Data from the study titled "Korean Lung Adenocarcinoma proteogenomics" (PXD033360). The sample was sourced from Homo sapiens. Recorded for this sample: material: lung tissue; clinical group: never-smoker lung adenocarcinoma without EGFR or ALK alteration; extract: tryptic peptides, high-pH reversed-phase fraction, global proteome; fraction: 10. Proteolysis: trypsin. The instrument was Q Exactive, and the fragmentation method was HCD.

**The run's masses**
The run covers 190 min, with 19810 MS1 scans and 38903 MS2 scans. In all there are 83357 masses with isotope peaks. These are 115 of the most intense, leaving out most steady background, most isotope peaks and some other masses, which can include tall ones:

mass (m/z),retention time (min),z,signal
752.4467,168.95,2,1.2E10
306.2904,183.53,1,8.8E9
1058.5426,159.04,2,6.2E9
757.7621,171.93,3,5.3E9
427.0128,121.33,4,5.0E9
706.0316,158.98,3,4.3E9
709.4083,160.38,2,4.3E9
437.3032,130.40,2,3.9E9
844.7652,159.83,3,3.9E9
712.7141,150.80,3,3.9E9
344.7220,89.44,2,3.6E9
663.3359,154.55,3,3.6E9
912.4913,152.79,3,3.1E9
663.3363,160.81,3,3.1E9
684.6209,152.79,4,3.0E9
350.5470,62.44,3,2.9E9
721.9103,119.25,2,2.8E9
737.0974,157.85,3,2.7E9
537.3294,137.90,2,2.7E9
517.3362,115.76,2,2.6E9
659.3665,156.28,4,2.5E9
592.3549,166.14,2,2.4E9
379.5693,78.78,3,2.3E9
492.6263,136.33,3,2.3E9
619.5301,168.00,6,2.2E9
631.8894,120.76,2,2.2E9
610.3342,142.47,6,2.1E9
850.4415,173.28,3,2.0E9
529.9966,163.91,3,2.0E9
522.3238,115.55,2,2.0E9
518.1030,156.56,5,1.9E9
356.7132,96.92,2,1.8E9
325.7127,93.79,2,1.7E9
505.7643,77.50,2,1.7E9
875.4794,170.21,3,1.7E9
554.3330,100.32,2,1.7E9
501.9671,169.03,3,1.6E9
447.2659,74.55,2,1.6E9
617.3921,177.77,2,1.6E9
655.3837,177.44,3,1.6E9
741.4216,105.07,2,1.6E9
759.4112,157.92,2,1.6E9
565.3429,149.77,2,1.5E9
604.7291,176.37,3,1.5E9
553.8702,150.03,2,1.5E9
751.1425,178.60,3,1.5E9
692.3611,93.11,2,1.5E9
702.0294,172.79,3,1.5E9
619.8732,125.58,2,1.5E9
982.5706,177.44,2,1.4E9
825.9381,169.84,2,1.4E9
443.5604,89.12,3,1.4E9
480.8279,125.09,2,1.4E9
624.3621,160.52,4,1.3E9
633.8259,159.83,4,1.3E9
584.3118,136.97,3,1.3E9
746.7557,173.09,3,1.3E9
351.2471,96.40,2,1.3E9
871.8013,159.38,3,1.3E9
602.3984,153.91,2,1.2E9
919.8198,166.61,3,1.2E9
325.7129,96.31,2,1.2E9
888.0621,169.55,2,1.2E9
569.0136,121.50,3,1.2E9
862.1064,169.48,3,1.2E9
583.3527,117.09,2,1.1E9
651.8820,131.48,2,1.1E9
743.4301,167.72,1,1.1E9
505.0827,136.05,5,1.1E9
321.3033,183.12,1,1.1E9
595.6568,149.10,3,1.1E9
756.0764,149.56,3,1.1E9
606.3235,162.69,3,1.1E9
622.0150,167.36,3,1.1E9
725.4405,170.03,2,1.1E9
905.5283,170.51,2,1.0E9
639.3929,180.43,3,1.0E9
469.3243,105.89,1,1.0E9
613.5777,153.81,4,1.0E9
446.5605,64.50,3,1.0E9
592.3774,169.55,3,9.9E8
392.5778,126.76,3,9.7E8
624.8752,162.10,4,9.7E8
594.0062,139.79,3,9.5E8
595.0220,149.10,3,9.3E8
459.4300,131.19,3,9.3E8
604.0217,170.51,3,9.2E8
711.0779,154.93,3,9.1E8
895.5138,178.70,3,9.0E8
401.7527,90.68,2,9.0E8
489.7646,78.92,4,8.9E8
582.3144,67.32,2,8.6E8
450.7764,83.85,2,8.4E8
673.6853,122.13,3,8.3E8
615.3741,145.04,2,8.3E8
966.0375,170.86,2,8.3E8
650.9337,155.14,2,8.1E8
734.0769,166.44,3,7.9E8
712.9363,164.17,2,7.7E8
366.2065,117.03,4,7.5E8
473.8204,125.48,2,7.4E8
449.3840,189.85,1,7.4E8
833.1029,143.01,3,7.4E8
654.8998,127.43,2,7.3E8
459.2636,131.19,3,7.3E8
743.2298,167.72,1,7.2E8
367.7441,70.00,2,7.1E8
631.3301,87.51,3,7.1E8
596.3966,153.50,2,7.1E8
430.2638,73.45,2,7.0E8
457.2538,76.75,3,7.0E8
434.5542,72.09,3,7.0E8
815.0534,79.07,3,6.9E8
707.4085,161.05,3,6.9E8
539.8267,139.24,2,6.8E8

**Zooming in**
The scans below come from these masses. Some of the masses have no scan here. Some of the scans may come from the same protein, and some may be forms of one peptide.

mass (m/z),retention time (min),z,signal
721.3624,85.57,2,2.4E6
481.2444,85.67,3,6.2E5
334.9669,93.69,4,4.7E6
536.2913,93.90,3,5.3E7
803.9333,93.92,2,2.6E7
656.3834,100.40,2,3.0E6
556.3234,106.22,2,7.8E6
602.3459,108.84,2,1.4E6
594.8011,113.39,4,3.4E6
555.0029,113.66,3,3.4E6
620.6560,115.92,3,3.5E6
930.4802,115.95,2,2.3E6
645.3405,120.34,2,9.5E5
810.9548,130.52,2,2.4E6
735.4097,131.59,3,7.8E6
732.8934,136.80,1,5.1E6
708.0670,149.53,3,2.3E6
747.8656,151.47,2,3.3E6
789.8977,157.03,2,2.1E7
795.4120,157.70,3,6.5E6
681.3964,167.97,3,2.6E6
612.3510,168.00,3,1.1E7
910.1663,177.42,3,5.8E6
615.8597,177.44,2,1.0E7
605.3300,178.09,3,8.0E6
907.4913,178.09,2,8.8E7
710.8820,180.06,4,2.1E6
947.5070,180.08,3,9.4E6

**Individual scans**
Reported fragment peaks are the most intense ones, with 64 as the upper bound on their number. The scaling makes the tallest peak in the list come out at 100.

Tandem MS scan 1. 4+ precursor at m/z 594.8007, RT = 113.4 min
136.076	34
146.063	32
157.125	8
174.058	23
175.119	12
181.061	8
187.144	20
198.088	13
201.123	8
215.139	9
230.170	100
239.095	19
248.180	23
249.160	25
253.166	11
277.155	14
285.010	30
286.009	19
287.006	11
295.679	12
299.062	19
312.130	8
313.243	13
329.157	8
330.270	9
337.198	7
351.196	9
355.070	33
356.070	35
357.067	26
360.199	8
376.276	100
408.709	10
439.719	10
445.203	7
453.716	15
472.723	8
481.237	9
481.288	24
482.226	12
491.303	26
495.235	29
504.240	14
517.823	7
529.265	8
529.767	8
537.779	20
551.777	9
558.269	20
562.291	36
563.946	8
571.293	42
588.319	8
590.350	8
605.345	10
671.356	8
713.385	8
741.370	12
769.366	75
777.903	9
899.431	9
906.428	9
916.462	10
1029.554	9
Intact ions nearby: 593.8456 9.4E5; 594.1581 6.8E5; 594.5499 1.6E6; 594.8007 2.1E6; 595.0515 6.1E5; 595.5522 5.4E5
Best candidate: (+42.01)-MDIRPNHTIYINNM(+15.99)NDK(+229.16)
Match confidence: 65%
Other contenders: something else, probability 35%
Marked peaks:
  136.076 immonium Y
  146.063 a1
  174.058 b1
  230.170 whole tag
  376.276 y1
  445.203 b7-NH3 2+
  453.716 b7 2+
  481.288 internal-IRPN
  482.226 y6-NH3 2+
  491.303 y2
  495.235 b8-H2O 2+
  504.240 b8 2+
  551.777 b9-H2O 2+
  558.269 b4
  588.319 y3-NH3
  605.345 y3
  741.370 a6
  769.366 b6
  906.428 b7
  916.462 y6-CH4SO
  1029.554 y7-CH4SO

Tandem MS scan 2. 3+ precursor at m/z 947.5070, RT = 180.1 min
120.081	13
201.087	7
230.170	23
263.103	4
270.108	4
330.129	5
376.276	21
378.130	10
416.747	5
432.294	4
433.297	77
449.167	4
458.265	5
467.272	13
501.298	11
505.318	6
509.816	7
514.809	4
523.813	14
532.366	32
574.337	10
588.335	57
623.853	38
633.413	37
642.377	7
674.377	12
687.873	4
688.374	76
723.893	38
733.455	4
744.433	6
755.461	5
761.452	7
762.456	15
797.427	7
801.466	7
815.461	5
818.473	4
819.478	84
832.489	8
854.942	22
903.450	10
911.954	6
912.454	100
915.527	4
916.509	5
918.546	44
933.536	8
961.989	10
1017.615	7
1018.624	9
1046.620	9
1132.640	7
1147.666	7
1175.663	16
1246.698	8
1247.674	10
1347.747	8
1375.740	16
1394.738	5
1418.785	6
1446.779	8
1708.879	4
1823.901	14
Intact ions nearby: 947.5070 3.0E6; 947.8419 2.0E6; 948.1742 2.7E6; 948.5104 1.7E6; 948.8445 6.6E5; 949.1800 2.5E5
Best candidate: (+229.16)-RDFIATLEAEAFDDVVGETVGK(+229.16)
Match confidence: 99%
Other contenders: none
Marked peaks:
  120.081 immonium F
  201.087 internal-EA
  230.170 whole tag
  263.103 internal-DF
  330.129 internal-EAE
  376.276 y1
  378.130 internal-FDD
  416.747 b5 2+
  433.297 y2
  449.167 internal-AFDD
  458.265 b6-H2O 2+
  467.272 b6 2+
  501.298 b2
  514.809 b7-H2O 2+
  523.813 b7 2+
  532.366 y3
  588.335 b8 2+
  623.853 b9 2+
  633.413 y4
  688.374 b10 2+
  723.893 b11 2+
  733.455 a4
  761.452 b4
  762.456 y5
  797.427 b12 2+
  801.466 y6-H2O
  815.461 b5-NH3
  819.478 y6
  832.489 b5
  854.942 b13 2+
  903.450 b14-H2O 2+
  912.454 b14 2+
  915.527 b6-H2O
  916.509 b6-NH3
  918.546 y7
  933.536 b6
  961.989 b15 2+
  1017.615 y8
  1018.624 a7
  1046.620 b7
  1132.640 y9
  1147.666 a8
  1175.663 b8
  1246.698 b9
  1247.674 y10
  1347.747 a10
  1375.740 b10
  1394.738 y11
  1418.785 a11
  1446.779 b11
  1708.879 b13
  1823.901 b14

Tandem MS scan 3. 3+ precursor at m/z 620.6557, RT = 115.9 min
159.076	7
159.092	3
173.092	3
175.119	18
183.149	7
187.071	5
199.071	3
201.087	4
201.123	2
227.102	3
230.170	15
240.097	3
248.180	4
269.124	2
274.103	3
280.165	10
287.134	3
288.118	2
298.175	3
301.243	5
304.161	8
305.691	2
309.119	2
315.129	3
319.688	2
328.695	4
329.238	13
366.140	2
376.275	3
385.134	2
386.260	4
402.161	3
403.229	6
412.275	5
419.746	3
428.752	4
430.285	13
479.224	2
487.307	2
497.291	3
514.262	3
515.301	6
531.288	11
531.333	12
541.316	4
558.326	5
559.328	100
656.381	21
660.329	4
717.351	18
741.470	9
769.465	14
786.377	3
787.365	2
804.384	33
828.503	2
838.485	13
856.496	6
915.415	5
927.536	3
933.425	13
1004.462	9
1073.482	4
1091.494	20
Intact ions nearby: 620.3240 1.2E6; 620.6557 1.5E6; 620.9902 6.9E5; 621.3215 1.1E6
Best candidate: (+229.16)-VTEPISAESGEQVER
Match confidence: 99%
Other contenders: none
Marked peaks:
  159.076 internal-SA
  173.092 internal-AE-CO
  175.119 y1
  187.071 internal-GE
  201.087 internal-AE
  201.123 internal-IS
  227.102 internal-EP
  230.170 whole tag
  274.103 internal-ESG
  280.165 internal-PIS-H2O
  287.134 y2-NH3
  288.118 internal-SAE
  298.175 internal-PIS
  301.243 a1
  304.161 y2
  315.129 internal-GEQ
  329.238 b1
  402.161 internal-SGEQ
  403.229 y3
  412.275 b2-H2O
  430.285 b2
  514.262 y4-NH3
  531.288 y4
  531.333 a3
  541.316 b3-H2O
  559.328 b3
  656.381 b4
  660.329 y5
  717.351 y6
  741.470 a5
  769.465 b5
  786.377 y7-H2O
  804.384 y7
  828.503 a6
  838.485 b6-H2O
  856.496 b6
  915.415 y8-H2O
  927.536 b7
  933.425 y8
  1004.462 y9
  1073.482 y10-H2O
  1091.494 y10

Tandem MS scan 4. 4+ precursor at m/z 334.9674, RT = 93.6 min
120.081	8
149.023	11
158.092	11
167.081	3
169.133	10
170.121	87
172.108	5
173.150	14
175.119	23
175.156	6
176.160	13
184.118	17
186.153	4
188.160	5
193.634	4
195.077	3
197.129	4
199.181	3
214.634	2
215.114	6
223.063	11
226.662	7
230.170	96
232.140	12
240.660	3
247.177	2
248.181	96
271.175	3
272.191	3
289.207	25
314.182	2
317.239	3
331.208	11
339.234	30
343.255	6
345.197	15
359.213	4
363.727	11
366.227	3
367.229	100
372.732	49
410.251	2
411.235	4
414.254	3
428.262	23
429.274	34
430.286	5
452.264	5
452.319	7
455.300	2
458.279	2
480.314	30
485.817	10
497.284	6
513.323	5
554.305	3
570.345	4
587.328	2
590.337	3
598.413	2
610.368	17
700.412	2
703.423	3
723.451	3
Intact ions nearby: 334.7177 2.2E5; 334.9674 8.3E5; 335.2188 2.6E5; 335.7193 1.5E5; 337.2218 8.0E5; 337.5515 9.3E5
Best candidate: (+229.16)-HLLK(+229.16)PDR
Match confidence: 45%
Other contenders: (+229.16)-HLIK(+229.16)PDR, probability 45%
Marked peaks, taking the likeliest candidate:
  158.092 y1-NH3
  175.119 y1
  184.118 b1 2+
  230.170 whole tag
  240.660 b2 2+
  339.234 a1
  363.727 y4-H2O 2+
  367.229 b1
  372.732 y4 2+
  429.274 y5 2+
  452.319 a2
  480.314 b2
  485.817 y6 2+
  570.345 internal-K(+229.16)PD

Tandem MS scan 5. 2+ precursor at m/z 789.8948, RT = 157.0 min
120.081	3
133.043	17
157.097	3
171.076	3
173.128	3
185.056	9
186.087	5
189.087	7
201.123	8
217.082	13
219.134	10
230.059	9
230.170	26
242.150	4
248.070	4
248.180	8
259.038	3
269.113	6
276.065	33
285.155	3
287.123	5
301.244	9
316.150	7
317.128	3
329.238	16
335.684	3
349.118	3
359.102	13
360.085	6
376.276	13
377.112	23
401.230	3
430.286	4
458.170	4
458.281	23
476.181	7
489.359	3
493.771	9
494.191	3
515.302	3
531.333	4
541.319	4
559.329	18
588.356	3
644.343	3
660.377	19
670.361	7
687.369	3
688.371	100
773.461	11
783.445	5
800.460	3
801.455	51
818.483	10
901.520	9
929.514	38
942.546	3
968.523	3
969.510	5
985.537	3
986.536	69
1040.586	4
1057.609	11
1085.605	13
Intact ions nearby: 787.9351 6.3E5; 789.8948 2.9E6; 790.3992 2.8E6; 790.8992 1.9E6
Best candidate: (+229.16)-VETELQGVC(+57.02)DTV
Match confidence: 99%
Other contenders: none
Marked peaks:
  133.043 immonium C(cam)
  157.097 internal-GV
  186.087 internal-QG
  189.087 internal-DT-CO
  201.123 y2-H2O
  217.082 internal-DT
  219.134 y2
  230.170 whole tag
  242.150 internal-LQ
  248.070 internal-C(+57.02)D-CO
  276.065 internal-C(+57.02)D
  285.155 internal-QGV
  301.244 a1
  316.150 y3-H2O
  317.128 internal-GVC(+57.02)
  329.238 b1
  359.102 internal-C(+57.02)DT-H2O
  377.112 internal-C(+57.02)DT
  430.286 a2
  458.281 b2
  476.181 y4-H2O
  494.191 y4
  531.333 a3
  541.319 b3-H2O
  559.329 b3
  660.377 a4
  670.361 b4-H2O
  688.371 b4
  773.461 a5
  783.445 b5-H2O
  801.455 b5
  901.520 a6
  929.514 b6
  968.523 b7-H2O
  969.510 b7-NH3
  986.536 b7
  1057.609 a8
  1085.605 b8

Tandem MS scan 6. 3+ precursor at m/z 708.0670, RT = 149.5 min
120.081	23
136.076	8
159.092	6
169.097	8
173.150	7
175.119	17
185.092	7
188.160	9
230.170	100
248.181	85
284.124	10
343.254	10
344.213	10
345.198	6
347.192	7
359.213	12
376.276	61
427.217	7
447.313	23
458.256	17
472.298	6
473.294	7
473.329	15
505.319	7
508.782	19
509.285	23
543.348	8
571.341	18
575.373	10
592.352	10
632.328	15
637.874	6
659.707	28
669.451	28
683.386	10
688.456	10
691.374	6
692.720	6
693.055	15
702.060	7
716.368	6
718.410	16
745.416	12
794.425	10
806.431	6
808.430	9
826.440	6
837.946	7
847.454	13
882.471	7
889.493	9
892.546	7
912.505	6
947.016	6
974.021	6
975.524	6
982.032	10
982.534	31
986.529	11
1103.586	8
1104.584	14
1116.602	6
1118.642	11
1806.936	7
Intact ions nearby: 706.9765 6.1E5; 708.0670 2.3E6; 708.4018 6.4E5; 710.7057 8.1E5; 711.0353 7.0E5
Best candidate: no peptide assigned

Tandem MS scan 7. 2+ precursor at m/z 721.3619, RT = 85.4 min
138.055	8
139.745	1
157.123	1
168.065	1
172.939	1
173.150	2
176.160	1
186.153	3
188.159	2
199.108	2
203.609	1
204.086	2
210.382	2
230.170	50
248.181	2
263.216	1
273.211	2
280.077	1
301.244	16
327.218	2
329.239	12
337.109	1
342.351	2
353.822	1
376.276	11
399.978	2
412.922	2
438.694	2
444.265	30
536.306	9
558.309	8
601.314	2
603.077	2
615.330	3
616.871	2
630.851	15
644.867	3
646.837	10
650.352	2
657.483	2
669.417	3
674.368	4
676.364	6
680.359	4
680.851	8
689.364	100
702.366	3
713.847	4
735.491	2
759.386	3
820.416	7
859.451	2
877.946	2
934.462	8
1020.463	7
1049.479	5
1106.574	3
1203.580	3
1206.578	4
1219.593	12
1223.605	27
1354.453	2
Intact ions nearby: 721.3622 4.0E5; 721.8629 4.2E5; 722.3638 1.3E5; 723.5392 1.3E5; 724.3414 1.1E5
Best candidate: (+229.16)-VDNGSGM(+15.99)C(+57.02)K(+229.16)
Match confidence: 99%
Other contenders: none
Marked peaks:
  230.170 whole tag
  301.244 a1
  329.239 b1
  376.276 y1
  444.265 b2
  536.306 y2
  558.309 b3
  615.330 b4
  674.368 a5
  676.364 y4-CH4SO
  689.364 p-CH4SO 2+
  702.366 b5
  759.386 b6
  820.416 y6-CH4SO
  934.462 y7-CH4SO

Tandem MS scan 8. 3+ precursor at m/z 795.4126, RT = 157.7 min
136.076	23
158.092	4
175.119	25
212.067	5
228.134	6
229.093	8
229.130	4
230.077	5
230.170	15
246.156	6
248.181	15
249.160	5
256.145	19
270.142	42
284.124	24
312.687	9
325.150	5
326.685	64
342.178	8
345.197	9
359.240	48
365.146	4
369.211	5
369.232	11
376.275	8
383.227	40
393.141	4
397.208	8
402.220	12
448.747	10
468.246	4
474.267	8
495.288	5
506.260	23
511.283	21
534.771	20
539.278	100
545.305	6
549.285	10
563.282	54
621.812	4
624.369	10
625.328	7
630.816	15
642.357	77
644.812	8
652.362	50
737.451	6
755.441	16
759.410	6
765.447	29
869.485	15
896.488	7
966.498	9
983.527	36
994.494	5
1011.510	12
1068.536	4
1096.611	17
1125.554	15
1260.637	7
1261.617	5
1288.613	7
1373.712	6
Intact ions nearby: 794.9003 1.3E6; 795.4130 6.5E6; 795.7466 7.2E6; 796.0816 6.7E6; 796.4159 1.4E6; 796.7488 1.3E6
Best candidate: (+229.16)-DGHLLMDGGYINNLPADIAR
Match confidence: 99%
Other contenders: none
Marked peaks:
  136.076 immonium Y
  158.092 y1-NH3
  175.119 y1
  228.134 internal-IN
  229.093 internal-NN
  229.130 y2-NH3
  230.077 internal-DGG
  230.170 whole tag
  246.156 y2
  270.142 b3 2+
  284.124 internal-PAD
  326.685 b4 2+
  342.178 internal-INN
  345.197 b1
  359.240 y3
  383.227 b5 2+
  393.141 internal-DGGY
  397.208 internal-LPAD
  402.220 b2
  448.747 b6 2+
  468.246 internal-PADIA
  474.267 y4
  506.260 b7 2+
  511.283 a3
  534.771 b8 2+
  539.278 b3
  545.305 y5
  563.282 b9 2+
  624.369 a4
  625.328 y6-NH3
  642.357 y6
  644.812 b10 2+
  652.362 b4
  737.451 a5
  755.441 y7
  765.447 b5
  869.485 y8
  896.488 b6
  966.498 y9-NH3
  983.527 y9
  1011.510 b7
  1068.536 b8
  1096.611 y10
  1125.554 b9
  1288.613 b10
  1373.712 y13

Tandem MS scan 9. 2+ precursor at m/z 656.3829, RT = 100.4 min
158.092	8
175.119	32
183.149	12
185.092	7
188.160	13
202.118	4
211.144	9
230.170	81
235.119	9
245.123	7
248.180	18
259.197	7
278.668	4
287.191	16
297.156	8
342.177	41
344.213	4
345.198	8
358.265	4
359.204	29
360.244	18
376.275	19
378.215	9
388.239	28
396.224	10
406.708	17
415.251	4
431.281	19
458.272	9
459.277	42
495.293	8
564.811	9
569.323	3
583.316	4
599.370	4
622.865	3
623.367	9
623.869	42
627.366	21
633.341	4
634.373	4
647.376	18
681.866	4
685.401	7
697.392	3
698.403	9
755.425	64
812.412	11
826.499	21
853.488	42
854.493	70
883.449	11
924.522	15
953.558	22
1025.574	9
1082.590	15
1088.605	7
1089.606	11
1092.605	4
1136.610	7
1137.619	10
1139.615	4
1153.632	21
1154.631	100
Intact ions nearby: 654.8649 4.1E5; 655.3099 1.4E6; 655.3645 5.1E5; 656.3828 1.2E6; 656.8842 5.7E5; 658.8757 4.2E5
Best candidate: (+229.16)-GTAPAAGVVPSR
Match confidence: 99%
Other contenders: none
Marked peaks:
  158.092 y1-NH3
  175.119 y1
  185.092 internal-PS
  230.170 whole tag
  245.123 y2-NH3
  259.197 a1
  287.191 b1
  297.156 internal-PAAG
  342.177 y3-NH3
  359.204 y3
  360.244 a2
  388.239 b2
  396.224 internal-PAAGV
  431.281 a3
  458.272 y4
  459.277 b3
  495.293 internal-PAAGVV
  599.370 a5
  627.366 b5
  647.376 p-H2O 2+
  685.401 y7
  698.403 b6
  755.425 b7
  826.499 a8
  853.488 y9
  854.493 b8
  924.522 y10
  953.558 b9
  1025.574 y11

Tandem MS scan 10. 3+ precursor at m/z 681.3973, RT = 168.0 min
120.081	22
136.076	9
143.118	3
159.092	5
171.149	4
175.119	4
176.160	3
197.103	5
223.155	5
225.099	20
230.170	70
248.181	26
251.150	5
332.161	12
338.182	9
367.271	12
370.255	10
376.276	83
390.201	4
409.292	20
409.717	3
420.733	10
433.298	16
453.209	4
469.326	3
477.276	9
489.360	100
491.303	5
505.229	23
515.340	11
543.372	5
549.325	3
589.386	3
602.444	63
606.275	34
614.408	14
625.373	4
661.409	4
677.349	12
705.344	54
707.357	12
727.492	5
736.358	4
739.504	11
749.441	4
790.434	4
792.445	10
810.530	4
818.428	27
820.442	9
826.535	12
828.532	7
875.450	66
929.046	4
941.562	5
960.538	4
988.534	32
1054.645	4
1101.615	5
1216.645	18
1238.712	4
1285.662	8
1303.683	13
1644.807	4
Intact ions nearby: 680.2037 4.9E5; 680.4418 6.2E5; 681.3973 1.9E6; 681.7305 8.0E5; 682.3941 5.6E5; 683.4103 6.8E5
Best candidate: (+229.16)-C(+57.02)DTVLGLLDSHLIK(+229.16)
Match confidence: 99%
Other contenders: none
Marked peaks:
  197.103 internal-SH-CO
  223.155 internal-HL-CO
  225.099 internal-SH
  230.170 whole tag
  251.150 internal-HL
  338.182 internal-SHL
  370.255 y4 2+
  376.276 y1
  390.201 b1
  453.209 internal-LDSH
  489.360 y2
  505.229 b2
  602.444 y3
  606.275 b3
  677.349 a4
  705.344 b4
  739.504 y4
  790.434 a5
  818.428 b5
  826.535 y5
  875.450 b6
  941.562 y6
  960.538 a7
  988.534 b7
  1054.645 y7
  1101.615 b8
  1216.645 b9
  1285.662 b10-H2O
  1303.683 b10

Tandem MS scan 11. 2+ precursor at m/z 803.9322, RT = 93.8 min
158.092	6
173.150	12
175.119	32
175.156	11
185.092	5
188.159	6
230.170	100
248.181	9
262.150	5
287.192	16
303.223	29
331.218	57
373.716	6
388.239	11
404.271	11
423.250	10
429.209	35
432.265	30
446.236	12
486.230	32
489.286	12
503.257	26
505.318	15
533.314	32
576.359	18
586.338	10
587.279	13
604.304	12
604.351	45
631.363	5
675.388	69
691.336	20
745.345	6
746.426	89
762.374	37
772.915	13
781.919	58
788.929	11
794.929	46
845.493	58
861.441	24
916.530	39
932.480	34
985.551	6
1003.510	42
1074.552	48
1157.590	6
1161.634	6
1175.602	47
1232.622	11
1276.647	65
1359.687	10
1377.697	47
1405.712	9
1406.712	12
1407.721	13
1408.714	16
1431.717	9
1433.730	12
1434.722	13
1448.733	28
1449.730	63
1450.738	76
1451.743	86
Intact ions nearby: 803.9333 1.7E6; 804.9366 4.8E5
Best candidate: (+229.16)-TTTAAAVASTGPSSR
Match confidence: 99%
Other contenders: none
Marked peaks:
  158.092 y1-NH3
  175.119 y1
  185.092 internal-PS
  230.170 whole tag
  262.150 y2
  303.223 a1
  331.218 b1
  404.271 a2
  429.209 y4-NH3
  432.265 b2
  446.236 y4
  486.230 y5-NH3
  503.257 y5
  505.318 a3
  533.314 b3
  576.359 a4
  586.338 b4-H2O
  587.279 y6-NH3
  604.304 y6
  604.351 b4
  675.388 b5
  691.336 y7
  745.345 y8-NH3
  746.426 b6
  762.374 y8
  794.929 p-H2O 2+
  845.493 b7
  861.441 y9
  916.530 b8
  932.480 y10
  985.551 b9-H2O
  1003.510 y11
  1074.552 y12
  1157.590 y13-H2O
  1161.634 b11
  1175.602 y13
  1276.647 y14

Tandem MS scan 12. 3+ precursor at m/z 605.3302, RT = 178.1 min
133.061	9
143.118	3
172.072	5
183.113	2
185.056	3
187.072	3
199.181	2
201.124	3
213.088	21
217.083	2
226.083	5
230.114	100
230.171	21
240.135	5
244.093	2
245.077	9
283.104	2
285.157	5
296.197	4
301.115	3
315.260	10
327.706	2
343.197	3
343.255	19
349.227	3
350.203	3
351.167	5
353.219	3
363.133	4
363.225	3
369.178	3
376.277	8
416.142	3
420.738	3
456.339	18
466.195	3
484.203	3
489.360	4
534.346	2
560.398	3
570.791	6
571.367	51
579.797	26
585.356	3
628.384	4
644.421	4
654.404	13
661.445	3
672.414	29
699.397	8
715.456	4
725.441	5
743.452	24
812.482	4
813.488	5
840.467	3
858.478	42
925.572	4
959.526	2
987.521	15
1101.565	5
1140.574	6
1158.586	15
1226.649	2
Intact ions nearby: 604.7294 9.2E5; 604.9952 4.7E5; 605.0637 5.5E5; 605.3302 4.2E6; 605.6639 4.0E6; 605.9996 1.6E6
Best candidate: (+229.16)-ILDTADENGLLSLPN
Match confidence: 99%
Other contenders: none
Marked peaks:
  133.061 y1
  172.072 internal-NG
  183.113 internal-LS-H2O
  187.072 internal-AD
  201.124 internal-LS
  213.088 y2-NH3
  217.083 internal-DT
  226.083 internal-EN-H2O
  230.114 y2
  230.171 whole tag
  244.093 internal-EN
  245.077 internal-DE
  283.104 internal-ENG-H2O
  285.157 internal-NGL
  301.115 internal-ENG
  315.260 a1
  343.197 y3
  343.255 b1
  416.142 internal-DENG
  456.339 b2
  571.367 b3
  644.421 a4
  654.404 b4-H2O
  672.414 b4
  715.456 a5
  725.441 b5-H2O
  743.452 b5
  840.467 b6-H2O
  858.478 b6
  959.526 a7
  987.521 b7
  1101.565 b8
  1140.574 b9-H2O
  1158.586 b9
Looks chimeric with: (+229.16)-NLQNLLILTAIK(+229.16) (3+), giving y1 376.277, y2 489.360, y3 560.398, b3 585.356, y4 661.445, b4 699.397, b5 812.482, b6 925.572

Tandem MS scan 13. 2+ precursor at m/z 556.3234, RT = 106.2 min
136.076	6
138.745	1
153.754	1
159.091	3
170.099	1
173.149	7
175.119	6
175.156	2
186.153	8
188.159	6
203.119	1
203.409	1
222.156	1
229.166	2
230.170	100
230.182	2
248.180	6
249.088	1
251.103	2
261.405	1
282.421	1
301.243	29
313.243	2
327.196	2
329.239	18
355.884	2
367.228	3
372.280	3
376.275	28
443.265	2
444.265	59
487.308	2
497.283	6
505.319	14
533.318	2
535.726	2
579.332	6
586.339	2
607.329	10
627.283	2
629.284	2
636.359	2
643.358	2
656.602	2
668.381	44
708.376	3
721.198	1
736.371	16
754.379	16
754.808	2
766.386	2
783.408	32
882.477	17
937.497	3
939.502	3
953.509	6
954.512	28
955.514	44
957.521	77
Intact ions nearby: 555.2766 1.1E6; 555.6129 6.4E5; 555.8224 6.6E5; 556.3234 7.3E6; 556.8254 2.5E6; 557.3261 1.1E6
Best candidate: no peptide assigned

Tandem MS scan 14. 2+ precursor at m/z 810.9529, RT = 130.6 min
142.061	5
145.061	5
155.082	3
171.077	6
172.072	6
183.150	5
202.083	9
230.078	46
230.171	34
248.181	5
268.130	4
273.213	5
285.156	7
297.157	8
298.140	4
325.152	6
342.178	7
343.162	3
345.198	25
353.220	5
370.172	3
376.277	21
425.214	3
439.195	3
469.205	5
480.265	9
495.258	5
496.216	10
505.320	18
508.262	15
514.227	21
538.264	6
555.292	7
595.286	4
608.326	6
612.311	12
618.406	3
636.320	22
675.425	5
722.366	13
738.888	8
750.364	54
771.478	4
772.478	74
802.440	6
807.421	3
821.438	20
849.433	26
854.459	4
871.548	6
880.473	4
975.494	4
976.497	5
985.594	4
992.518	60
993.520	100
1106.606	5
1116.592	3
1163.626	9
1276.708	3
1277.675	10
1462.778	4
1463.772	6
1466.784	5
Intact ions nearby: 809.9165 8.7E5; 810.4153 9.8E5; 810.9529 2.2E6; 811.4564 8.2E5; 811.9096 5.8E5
Best candidate: (+229.16)-DYQNVPGIEK(+229.16)
Match confidence: 99%
Other contenders: none
Marked peaks:
  230.171 whole tag
  342.178 internal-QNV
  345.198 b1
  376.277 y1
  480.265 a2
  505.320 y2
  508.262 b2
  608.326 a3
  618.406 y3
  636.320 b3
  675.425 y4
  722.366 a4
  750.364 b4
  772.478 y5
  802.440 p-NH3 2+
  821.438 a5
  849.433 b5
  871.548 y6
  985.594 y7
  1116.592 b8
  1276.708 y9

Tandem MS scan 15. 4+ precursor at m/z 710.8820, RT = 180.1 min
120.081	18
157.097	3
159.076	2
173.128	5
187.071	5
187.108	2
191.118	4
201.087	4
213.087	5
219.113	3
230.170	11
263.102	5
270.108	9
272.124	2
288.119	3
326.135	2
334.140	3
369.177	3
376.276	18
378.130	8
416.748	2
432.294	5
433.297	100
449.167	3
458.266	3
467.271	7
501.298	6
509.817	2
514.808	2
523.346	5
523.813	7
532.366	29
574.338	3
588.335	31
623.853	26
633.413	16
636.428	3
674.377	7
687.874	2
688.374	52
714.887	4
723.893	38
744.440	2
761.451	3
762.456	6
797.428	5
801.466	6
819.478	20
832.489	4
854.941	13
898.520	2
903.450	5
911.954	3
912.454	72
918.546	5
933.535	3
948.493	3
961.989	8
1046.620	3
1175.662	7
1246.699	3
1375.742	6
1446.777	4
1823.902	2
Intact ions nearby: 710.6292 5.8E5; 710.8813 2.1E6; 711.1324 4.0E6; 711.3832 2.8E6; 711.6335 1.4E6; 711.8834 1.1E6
Same neutral mass as scan 2, at another charge and at about the same time. The peaks in common include scan 2's b15 2+, y1, y2, y3, y4, y5, y6 and y7.
Best candidate: (+229.16)-RDFIATLEAEAFDDVVGETVGK(+229.16)
Match confidence: 99%
Other contenders: none
Marked peaks:
  120.081 immonium F
  157.097 internal-VG
  159.076 internal-GE-CO
  187.071 internal-GE
  191.118 internal-AF-CO
  201.087 internal-EA
  219.113 internal-AF
  230.170 whole tag
  263.102 internal-DF
  270.108 internal-GET-H2O
  272.124 internal-AEA
  288.119 internal-GET
  334.140 internal-AFD
  376.276 y1
  378.130 internal-FDD
  416.748 b5 2+
  433.297 y2
  449.167 internal-AFDD
  458.266 b6-H2O 2+
  467.271 b6 2+
  501.298 b2
  514.808 b7-H2O 2+
  523.813 b7 2+
  532.366 y3
  588.335 b8 2+
  623.853 b9 2+
  633.413 y4
  688.374 b10 2+
  714.887 b11-H2O 2+
  723.893 b11 2+
  744.440 y5-H2O
  761.451 b4
  762.456 y5
  797.428 b12 2+
  801.466 y6-H2O
  819.478 y6
  832.489 b5
  854.941 b13 2+
  903.450 b14-H2O 2+
  912.454 b14 2+
  918.546 y7
  933.535 b6
  961.989 b15 2+
  1046.620 b7
  1175.662 b8
  1246.699 b9
  1375.742 b10
  1446.777 b11
  1823.902 b14

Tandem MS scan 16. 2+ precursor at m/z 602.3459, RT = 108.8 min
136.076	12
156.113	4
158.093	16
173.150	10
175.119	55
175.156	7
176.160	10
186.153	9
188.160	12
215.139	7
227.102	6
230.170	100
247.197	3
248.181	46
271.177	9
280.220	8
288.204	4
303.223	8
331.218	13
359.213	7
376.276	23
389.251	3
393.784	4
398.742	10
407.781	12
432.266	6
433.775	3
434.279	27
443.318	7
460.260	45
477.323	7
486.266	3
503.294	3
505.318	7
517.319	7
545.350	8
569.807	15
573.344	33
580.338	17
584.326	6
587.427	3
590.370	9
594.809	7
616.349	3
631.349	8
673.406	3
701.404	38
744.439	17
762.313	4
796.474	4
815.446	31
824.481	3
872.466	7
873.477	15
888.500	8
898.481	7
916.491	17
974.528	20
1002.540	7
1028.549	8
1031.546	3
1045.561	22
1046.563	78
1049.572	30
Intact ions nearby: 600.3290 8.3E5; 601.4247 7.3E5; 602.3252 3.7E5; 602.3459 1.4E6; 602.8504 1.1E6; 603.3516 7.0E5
Best candidate: (+229.16)-TELQNTLR
Match confidence: 99%
Other contenders: none
Marked peaks:
  158.093 y1-NH3
  175.119 y1
  230.170 whole tag
  271.177 y2-NH3
  288.204 y2
  303.223 a1
  331.218 b1
  389.251 y3
  432.266 a2
  460.260 b2
  486.266 y4-NH3
  503.294 y4
  545.350 a3
  573.344 b3
  631.349 y5
  673.406 a4
  701.404 b4
  744.439 y6
  815.446 b5
  873.477 y7
  888.500 a6
  898.481 b6-H2O
  916.491 b6

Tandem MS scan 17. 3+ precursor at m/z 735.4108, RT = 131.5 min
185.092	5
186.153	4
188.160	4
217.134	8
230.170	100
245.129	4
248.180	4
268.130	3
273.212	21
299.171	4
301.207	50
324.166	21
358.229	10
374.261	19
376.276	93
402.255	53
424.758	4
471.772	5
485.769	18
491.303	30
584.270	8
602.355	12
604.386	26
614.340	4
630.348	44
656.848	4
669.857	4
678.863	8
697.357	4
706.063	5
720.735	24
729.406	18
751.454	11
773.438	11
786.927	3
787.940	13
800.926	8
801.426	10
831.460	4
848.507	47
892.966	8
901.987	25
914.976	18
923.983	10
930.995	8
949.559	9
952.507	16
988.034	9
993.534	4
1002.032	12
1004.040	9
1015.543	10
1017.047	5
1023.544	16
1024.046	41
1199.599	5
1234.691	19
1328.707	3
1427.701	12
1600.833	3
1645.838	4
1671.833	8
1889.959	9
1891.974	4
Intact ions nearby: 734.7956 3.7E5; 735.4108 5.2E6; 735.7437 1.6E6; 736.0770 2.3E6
Best candidate: (+229.16)-ATPMPSRPSTTPFIDK(+229.16)
Match confidence: 99%
Other contenders: none
Marked peaks:
  185.092 internal-PS
  217.134 internal-PF-CO
  230.170 whole tag
  245.129 internal-PF
  273.212 a1
  301.207 b1
  374.261 a2
  376.276 y1
  402.255 b2
  424.758 y5 2+
  485.769 b7 2+
  491.303 y2
  602.355 a4
  604.386 y3
  630.348 b4
  669.857 b11-H2O 2+
  678.863 b11 2+
  729.406 p-H2O 3+
  751.454 y4
  787.940 y12 2+
  800.926 b13 2+
  801.426 b13 2+ isotope
  848.507 y5
  901.987 y14 2+
  914.976 b15 2+
  949.559 y6
  952.507 y15 2+
  1234.691 y9
  1600.833 b13

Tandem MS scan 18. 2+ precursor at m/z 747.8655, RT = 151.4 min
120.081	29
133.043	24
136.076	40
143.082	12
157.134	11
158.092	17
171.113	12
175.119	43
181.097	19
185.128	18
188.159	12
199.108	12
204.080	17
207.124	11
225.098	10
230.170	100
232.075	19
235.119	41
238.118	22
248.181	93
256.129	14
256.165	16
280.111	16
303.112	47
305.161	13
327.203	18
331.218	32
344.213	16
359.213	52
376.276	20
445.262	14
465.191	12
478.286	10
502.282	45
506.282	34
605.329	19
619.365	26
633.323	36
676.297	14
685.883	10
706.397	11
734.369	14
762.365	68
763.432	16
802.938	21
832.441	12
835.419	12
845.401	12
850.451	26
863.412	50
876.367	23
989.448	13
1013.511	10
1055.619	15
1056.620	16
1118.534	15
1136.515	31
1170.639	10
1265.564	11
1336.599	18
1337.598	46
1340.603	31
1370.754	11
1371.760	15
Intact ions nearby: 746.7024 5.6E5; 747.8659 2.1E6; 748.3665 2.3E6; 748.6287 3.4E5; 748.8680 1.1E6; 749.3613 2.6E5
Best candidate: (+229.16)-EFLSGSYC(+57.02)FR
Match confidence: 99%
Other contenders: none
Marked peaks:
  120.081 immonium F
  133.043 immonium C(cam)
  136.076 immonium Y
  158.092 y1-NH3
  175.119 y1
  230.170 whole tag
  305.161 y2-NH3
  331.218 a1
  359.213 b1
  465.191 y3-NH3
  478.286 a2
  506.282 b2
  619.365 b3
  706.397 b4
  832.441 b6-H2O
  850.451 b6
  876.367 y7
  989.448 y8
  1013.511 b7
  1136.515 y9

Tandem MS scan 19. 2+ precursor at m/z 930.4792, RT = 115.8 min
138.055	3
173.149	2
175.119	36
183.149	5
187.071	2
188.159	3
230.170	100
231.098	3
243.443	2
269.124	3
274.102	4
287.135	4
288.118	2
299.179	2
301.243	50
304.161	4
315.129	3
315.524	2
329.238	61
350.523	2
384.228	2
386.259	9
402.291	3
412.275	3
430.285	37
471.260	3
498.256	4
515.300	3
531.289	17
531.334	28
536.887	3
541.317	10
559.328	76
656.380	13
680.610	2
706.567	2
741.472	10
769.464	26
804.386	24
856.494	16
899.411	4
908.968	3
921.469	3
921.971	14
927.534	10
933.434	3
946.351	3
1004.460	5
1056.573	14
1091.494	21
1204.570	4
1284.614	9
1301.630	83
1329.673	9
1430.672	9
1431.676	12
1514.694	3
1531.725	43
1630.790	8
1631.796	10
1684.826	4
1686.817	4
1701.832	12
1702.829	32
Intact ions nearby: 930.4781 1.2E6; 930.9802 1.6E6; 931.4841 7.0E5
The same neutral mass as scan 3, at another charge and at about the same time. The peaks in common include that scan's b7, y1, y2, y4, y7, y8, y9 and y10.
Best candidate: (+229.16)-VTEPISAESGEQVER
Match confidence: 99%
Other contenders: none
Marked peaks:
  175.119 y1
  187.071 internal-GE
  230.170 whole tag
  231.098 internal-TE
  274.102 internal-ESG
  287.135 y2-NH3
  288.118 internal-SAE
  301.243 a1
  304.161 y2
  315.129 internal-GEQ
  329.238 b1
  402.291 a2
  412.275 b2-H2O
  430.285 b2
  498.256 internal-PISAE
  531.289 y4
  531.334 a3
  541.317 b3-H2O
  559.328 b3
  656.380 b4
  741.472 a5
  769.464 b5
  804.386 y7
  856.494 b6
  921.469 p-H2O 2+
  921.971 p-NH3 2+
  927.534 b7
  933.434 y8
  1004.460 y9
  1056.573 b8
  1091.494 y10
  1204.570 y11
  1284.614 y12-NH3
  1301.630 y12
  1329.673 b11
  1430.672 y13
  1431.676 y13 isotope
  1514.694 y14-NH3
  1531.725 y14

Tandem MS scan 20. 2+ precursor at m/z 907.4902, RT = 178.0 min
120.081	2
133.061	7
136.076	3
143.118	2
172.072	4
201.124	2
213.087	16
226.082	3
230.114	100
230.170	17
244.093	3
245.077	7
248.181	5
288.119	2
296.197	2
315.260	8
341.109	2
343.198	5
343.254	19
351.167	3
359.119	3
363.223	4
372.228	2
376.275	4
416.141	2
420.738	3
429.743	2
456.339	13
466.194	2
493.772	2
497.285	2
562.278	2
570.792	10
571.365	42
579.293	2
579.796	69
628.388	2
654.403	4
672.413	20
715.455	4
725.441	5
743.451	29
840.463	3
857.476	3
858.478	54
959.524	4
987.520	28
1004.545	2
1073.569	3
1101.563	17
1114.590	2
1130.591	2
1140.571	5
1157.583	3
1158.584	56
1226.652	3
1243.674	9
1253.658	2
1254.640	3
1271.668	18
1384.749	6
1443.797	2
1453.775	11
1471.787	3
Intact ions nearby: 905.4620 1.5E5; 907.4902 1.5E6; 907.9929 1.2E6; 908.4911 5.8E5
Same neutral mass as scan 12, in a different charge state and at about the same time. Recurring here: that scan's b5, b6, b7, b8, b9, y1, y2 and y3.
Best candidate: (+229.16)-ILDTADENGLLSLPN
Match confidence: 99%
Other contenders: none
Marked peaks:
  133.061 y1
  172.072 internal-NG
  201.124 internal-LS
  213.087 y2-NH3
  226.082 internal-EN-H2O
  230.114 y2
  230.170 whole tag
  244.093 internal-EN
  245.077 internal-DE
  288.119 internal-DTA
  315.260 a1
  341.109 internal-DEN-H2O
  343.198 y3
  343.254 b1
  359.119 internal-DEN
  416.141 internal-DENG
  456.339 b2
  571.365 b3
  654.403 b4-H2O
  672.413 b4
  715.455 a5
  725.441 b5-H2O
  743.451 b5
  840.463 b6-H2O
  858.478 b6
  959.524 a7
  987.520 b7
  1073.569 a8
  1101.563 b8
  1130.591 a9
  1140.571 b9-H2O
  1158.584 b9
  1243.674 a10
  1253.658 b10-H2O
  1254.640 b10-NH3
  1271.668 b10
  1384.749 b11
  1443.797 a12
  1453.775 b12-H2O
  1471.787 b12

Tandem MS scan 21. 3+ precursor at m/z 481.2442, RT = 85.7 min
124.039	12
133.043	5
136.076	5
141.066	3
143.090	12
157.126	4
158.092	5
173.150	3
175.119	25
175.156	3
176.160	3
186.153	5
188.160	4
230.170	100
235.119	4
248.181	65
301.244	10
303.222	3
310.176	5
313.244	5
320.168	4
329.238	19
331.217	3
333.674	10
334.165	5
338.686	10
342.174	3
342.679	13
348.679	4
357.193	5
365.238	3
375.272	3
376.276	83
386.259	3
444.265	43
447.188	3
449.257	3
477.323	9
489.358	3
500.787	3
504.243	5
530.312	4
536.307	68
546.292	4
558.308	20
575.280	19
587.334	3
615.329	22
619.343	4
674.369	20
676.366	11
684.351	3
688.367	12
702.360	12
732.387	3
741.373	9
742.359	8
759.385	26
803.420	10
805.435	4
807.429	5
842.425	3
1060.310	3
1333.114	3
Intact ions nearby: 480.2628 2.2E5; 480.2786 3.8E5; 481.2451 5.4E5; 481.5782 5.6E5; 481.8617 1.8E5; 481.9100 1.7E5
Same neutral mass as scan 7, at another charge and at about the same time. Shared peaks include that scan's b1, b2, b3, b4, b5, b6, y1 and y2.
Best candidate: (+229.16)-VDNGSGM(+15.99)C(+57.02)K(+229.16)
Match confidence: 99%
Other contenders: none
Marked peaks:
  133.043 immonium C(cam)
  230.170 whole tag
  301.244 a1
  310.176 y3-CH4SO 2+
  329.238 b1
  342.174 y3 2+
  376.276 y1
  444.265 b2
  530.312 a3
  536.307 y2
  558.308 b3
  587.334 a4
  615.329 b4
  619.343 y3-CH4SO
  674.369 a5
  676.366 y4-CH4SO
  684.351 b5-H2O
  702.360 b5
  741.373 b6-H2O
  742.359 b6-NH3
  759.385 b6
  842.425 b7-CH4SO

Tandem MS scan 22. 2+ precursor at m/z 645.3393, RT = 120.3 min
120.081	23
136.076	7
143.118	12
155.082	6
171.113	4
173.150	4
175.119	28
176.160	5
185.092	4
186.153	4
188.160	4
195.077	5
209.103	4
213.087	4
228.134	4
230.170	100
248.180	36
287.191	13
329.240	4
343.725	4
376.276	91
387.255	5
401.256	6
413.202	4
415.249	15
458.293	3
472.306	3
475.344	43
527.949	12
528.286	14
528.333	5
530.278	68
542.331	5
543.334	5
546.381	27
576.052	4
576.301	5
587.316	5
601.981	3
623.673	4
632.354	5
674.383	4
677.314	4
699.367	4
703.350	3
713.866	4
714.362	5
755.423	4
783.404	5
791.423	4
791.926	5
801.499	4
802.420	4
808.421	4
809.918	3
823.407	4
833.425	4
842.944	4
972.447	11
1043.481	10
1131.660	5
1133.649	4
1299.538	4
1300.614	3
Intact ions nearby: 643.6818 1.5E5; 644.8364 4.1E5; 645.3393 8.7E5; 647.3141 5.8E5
Best candidate: not identified

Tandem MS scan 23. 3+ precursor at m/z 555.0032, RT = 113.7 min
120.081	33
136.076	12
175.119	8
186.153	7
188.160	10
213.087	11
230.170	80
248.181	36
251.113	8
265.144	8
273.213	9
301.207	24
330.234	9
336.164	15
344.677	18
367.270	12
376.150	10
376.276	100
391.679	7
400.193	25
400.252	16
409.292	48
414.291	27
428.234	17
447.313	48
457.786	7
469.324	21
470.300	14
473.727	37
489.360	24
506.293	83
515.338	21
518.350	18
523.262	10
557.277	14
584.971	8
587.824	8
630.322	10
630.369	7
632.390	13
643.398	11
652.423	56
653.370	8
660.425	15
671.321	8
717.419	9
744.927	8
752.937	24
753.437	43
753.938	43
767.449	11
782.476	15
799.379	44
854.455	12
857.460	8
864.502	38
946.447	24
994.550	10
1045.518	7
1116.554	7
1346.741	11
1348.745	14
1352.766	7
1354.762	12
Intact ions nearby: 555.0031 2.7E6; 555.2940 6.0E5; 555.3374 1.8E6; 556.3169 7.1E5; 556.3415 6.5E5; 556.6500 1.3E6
Best candidate: (+229.16)-ALTQRPDYIK(+229.16)
Match confidence: 99%
Other contenders: none
Marked peaks:
  136.076 immonium Y
  230.170 whole tag
  273.213 a1
  301.207 b1
  376.150 internal-PDY
  376.276 y1
  400.252 b5 2+
  414.291 b2
  489.360 y2
  506.293 b7 2+
  515.338 b3
  587.824 b8 2+
  643.398 b4
  652.423 y3
  767.449 y4
  782.476 b5-NH3
  864.502 y5
  994.550 b7-NH3

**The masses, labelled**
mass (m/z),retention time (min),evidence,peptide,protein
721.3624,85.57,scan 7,(+229.16)-VDNGSGM(+15.99)C(+57.02)K(+229.16),ACTB (or a close relative)
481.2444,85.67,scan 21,(+229.16)-VDNGSGM(+15.99)C(+57.02)K(+229.16),ACTB (or a close relative)
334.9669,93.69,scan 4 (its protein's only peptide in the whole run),(+229.16)-HLLK(+229.16)PDR (I or L uncertain),AGAP2 (or a close relative) (rests on one peptide)
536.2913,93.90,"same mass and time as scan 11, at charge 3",(+229.16)-TTTAAAVASTGPSSR,MAP4
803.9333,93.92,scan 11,(+229.16)-TTTAAAVASTGPSSR,MAP4
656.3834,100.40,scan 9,(+229.16)-GTAPAAGVVPSR,MAP4
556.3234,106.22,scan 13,unassigned,-
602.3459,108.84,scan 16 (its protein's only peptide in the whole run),(+229.16)-TELQNTLR,OSBP (rests on one peptide)
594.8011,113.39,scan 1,(+42.01)-MDIRPNHTIYINNM(+15.99)NDK(+229.16) (uncertain),"SNRPB2, if the peptide is right"
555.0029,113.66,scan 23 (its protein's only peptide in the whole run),(+229.16)-ALTQRPDYIK(+229.16),ANAPC7 (rests on one peptide)
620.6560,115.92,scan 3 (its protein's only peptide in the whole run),(+229.16)-VTEPISAESGEQVER,APOL1 (rests on one peptide)
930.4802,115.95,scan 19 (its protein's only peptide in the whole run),(+229.16)-VTEPISAESGEQVER,APOL1 (rests on one peptide)
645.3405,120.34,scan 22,unassigned,-
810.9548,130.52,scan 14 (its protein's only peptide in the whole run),(+229.16)-DYQNVPGIEK(+229.16),MRPS15 (rests on one peptide)
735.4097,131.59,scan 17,(+229.16)-ATPMPSRPSTTPFIDK(+229.16),MAP4
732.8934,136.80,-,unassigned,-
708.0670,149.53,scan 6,unassigned,-
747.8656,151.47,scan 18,(+229.16)-EFLSGSYC(+57.02)FR,ERLEC1
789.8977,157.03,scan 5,(+229.16)-VETELQGVC(+57.02)DTV,SFN
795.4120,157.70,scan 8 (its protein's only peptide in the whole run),(+229.16)-DGHLLMDGGYINNLPADIAR,PNPLA6 (rests on one peptide)
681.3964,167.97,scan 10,(+229.16)-C(+57.02)DTVLGLLDSHLIK(+229.16),SFN
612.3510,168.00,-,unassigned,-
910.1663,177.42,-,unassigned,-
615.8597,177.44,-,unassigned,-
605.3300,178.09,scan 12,(+229.16)-ILDTADENGLLSLPN,ERLEC1
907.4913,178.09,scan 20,(+229.16)-ILDTADENGLLSLPN,ERLEC1
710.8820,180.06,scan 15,(+229.16)-RDFIATLEAEAFDDVVGETVGK(+229.16),MAP4
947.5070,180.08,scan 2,(+229.16)-RDFIATLEAEAFDDVVGETVGK(+229.16),MAP4

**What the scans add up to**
- Scans 2, 9, 11, 15 and 17: 4 peptides of Microtubule-associated protein 4 (MAP4, P27816). These scans cover residues 23-44, 810-824, 877-888 and 891-906 of its 1152 residues.
- Scans 5 and 10: 2 peptides of 14-3-3 protein sigma (SFN, P31947). These scans cover residues 88-109 of its 248 residues.
- Scans 12, 18 and 20: 2 peptides of Endoplasmic reticulum lectin 1 (ERLEC1, Q96DZ1). These scans cover residues 337-346 and 469-483 of its 483 residues.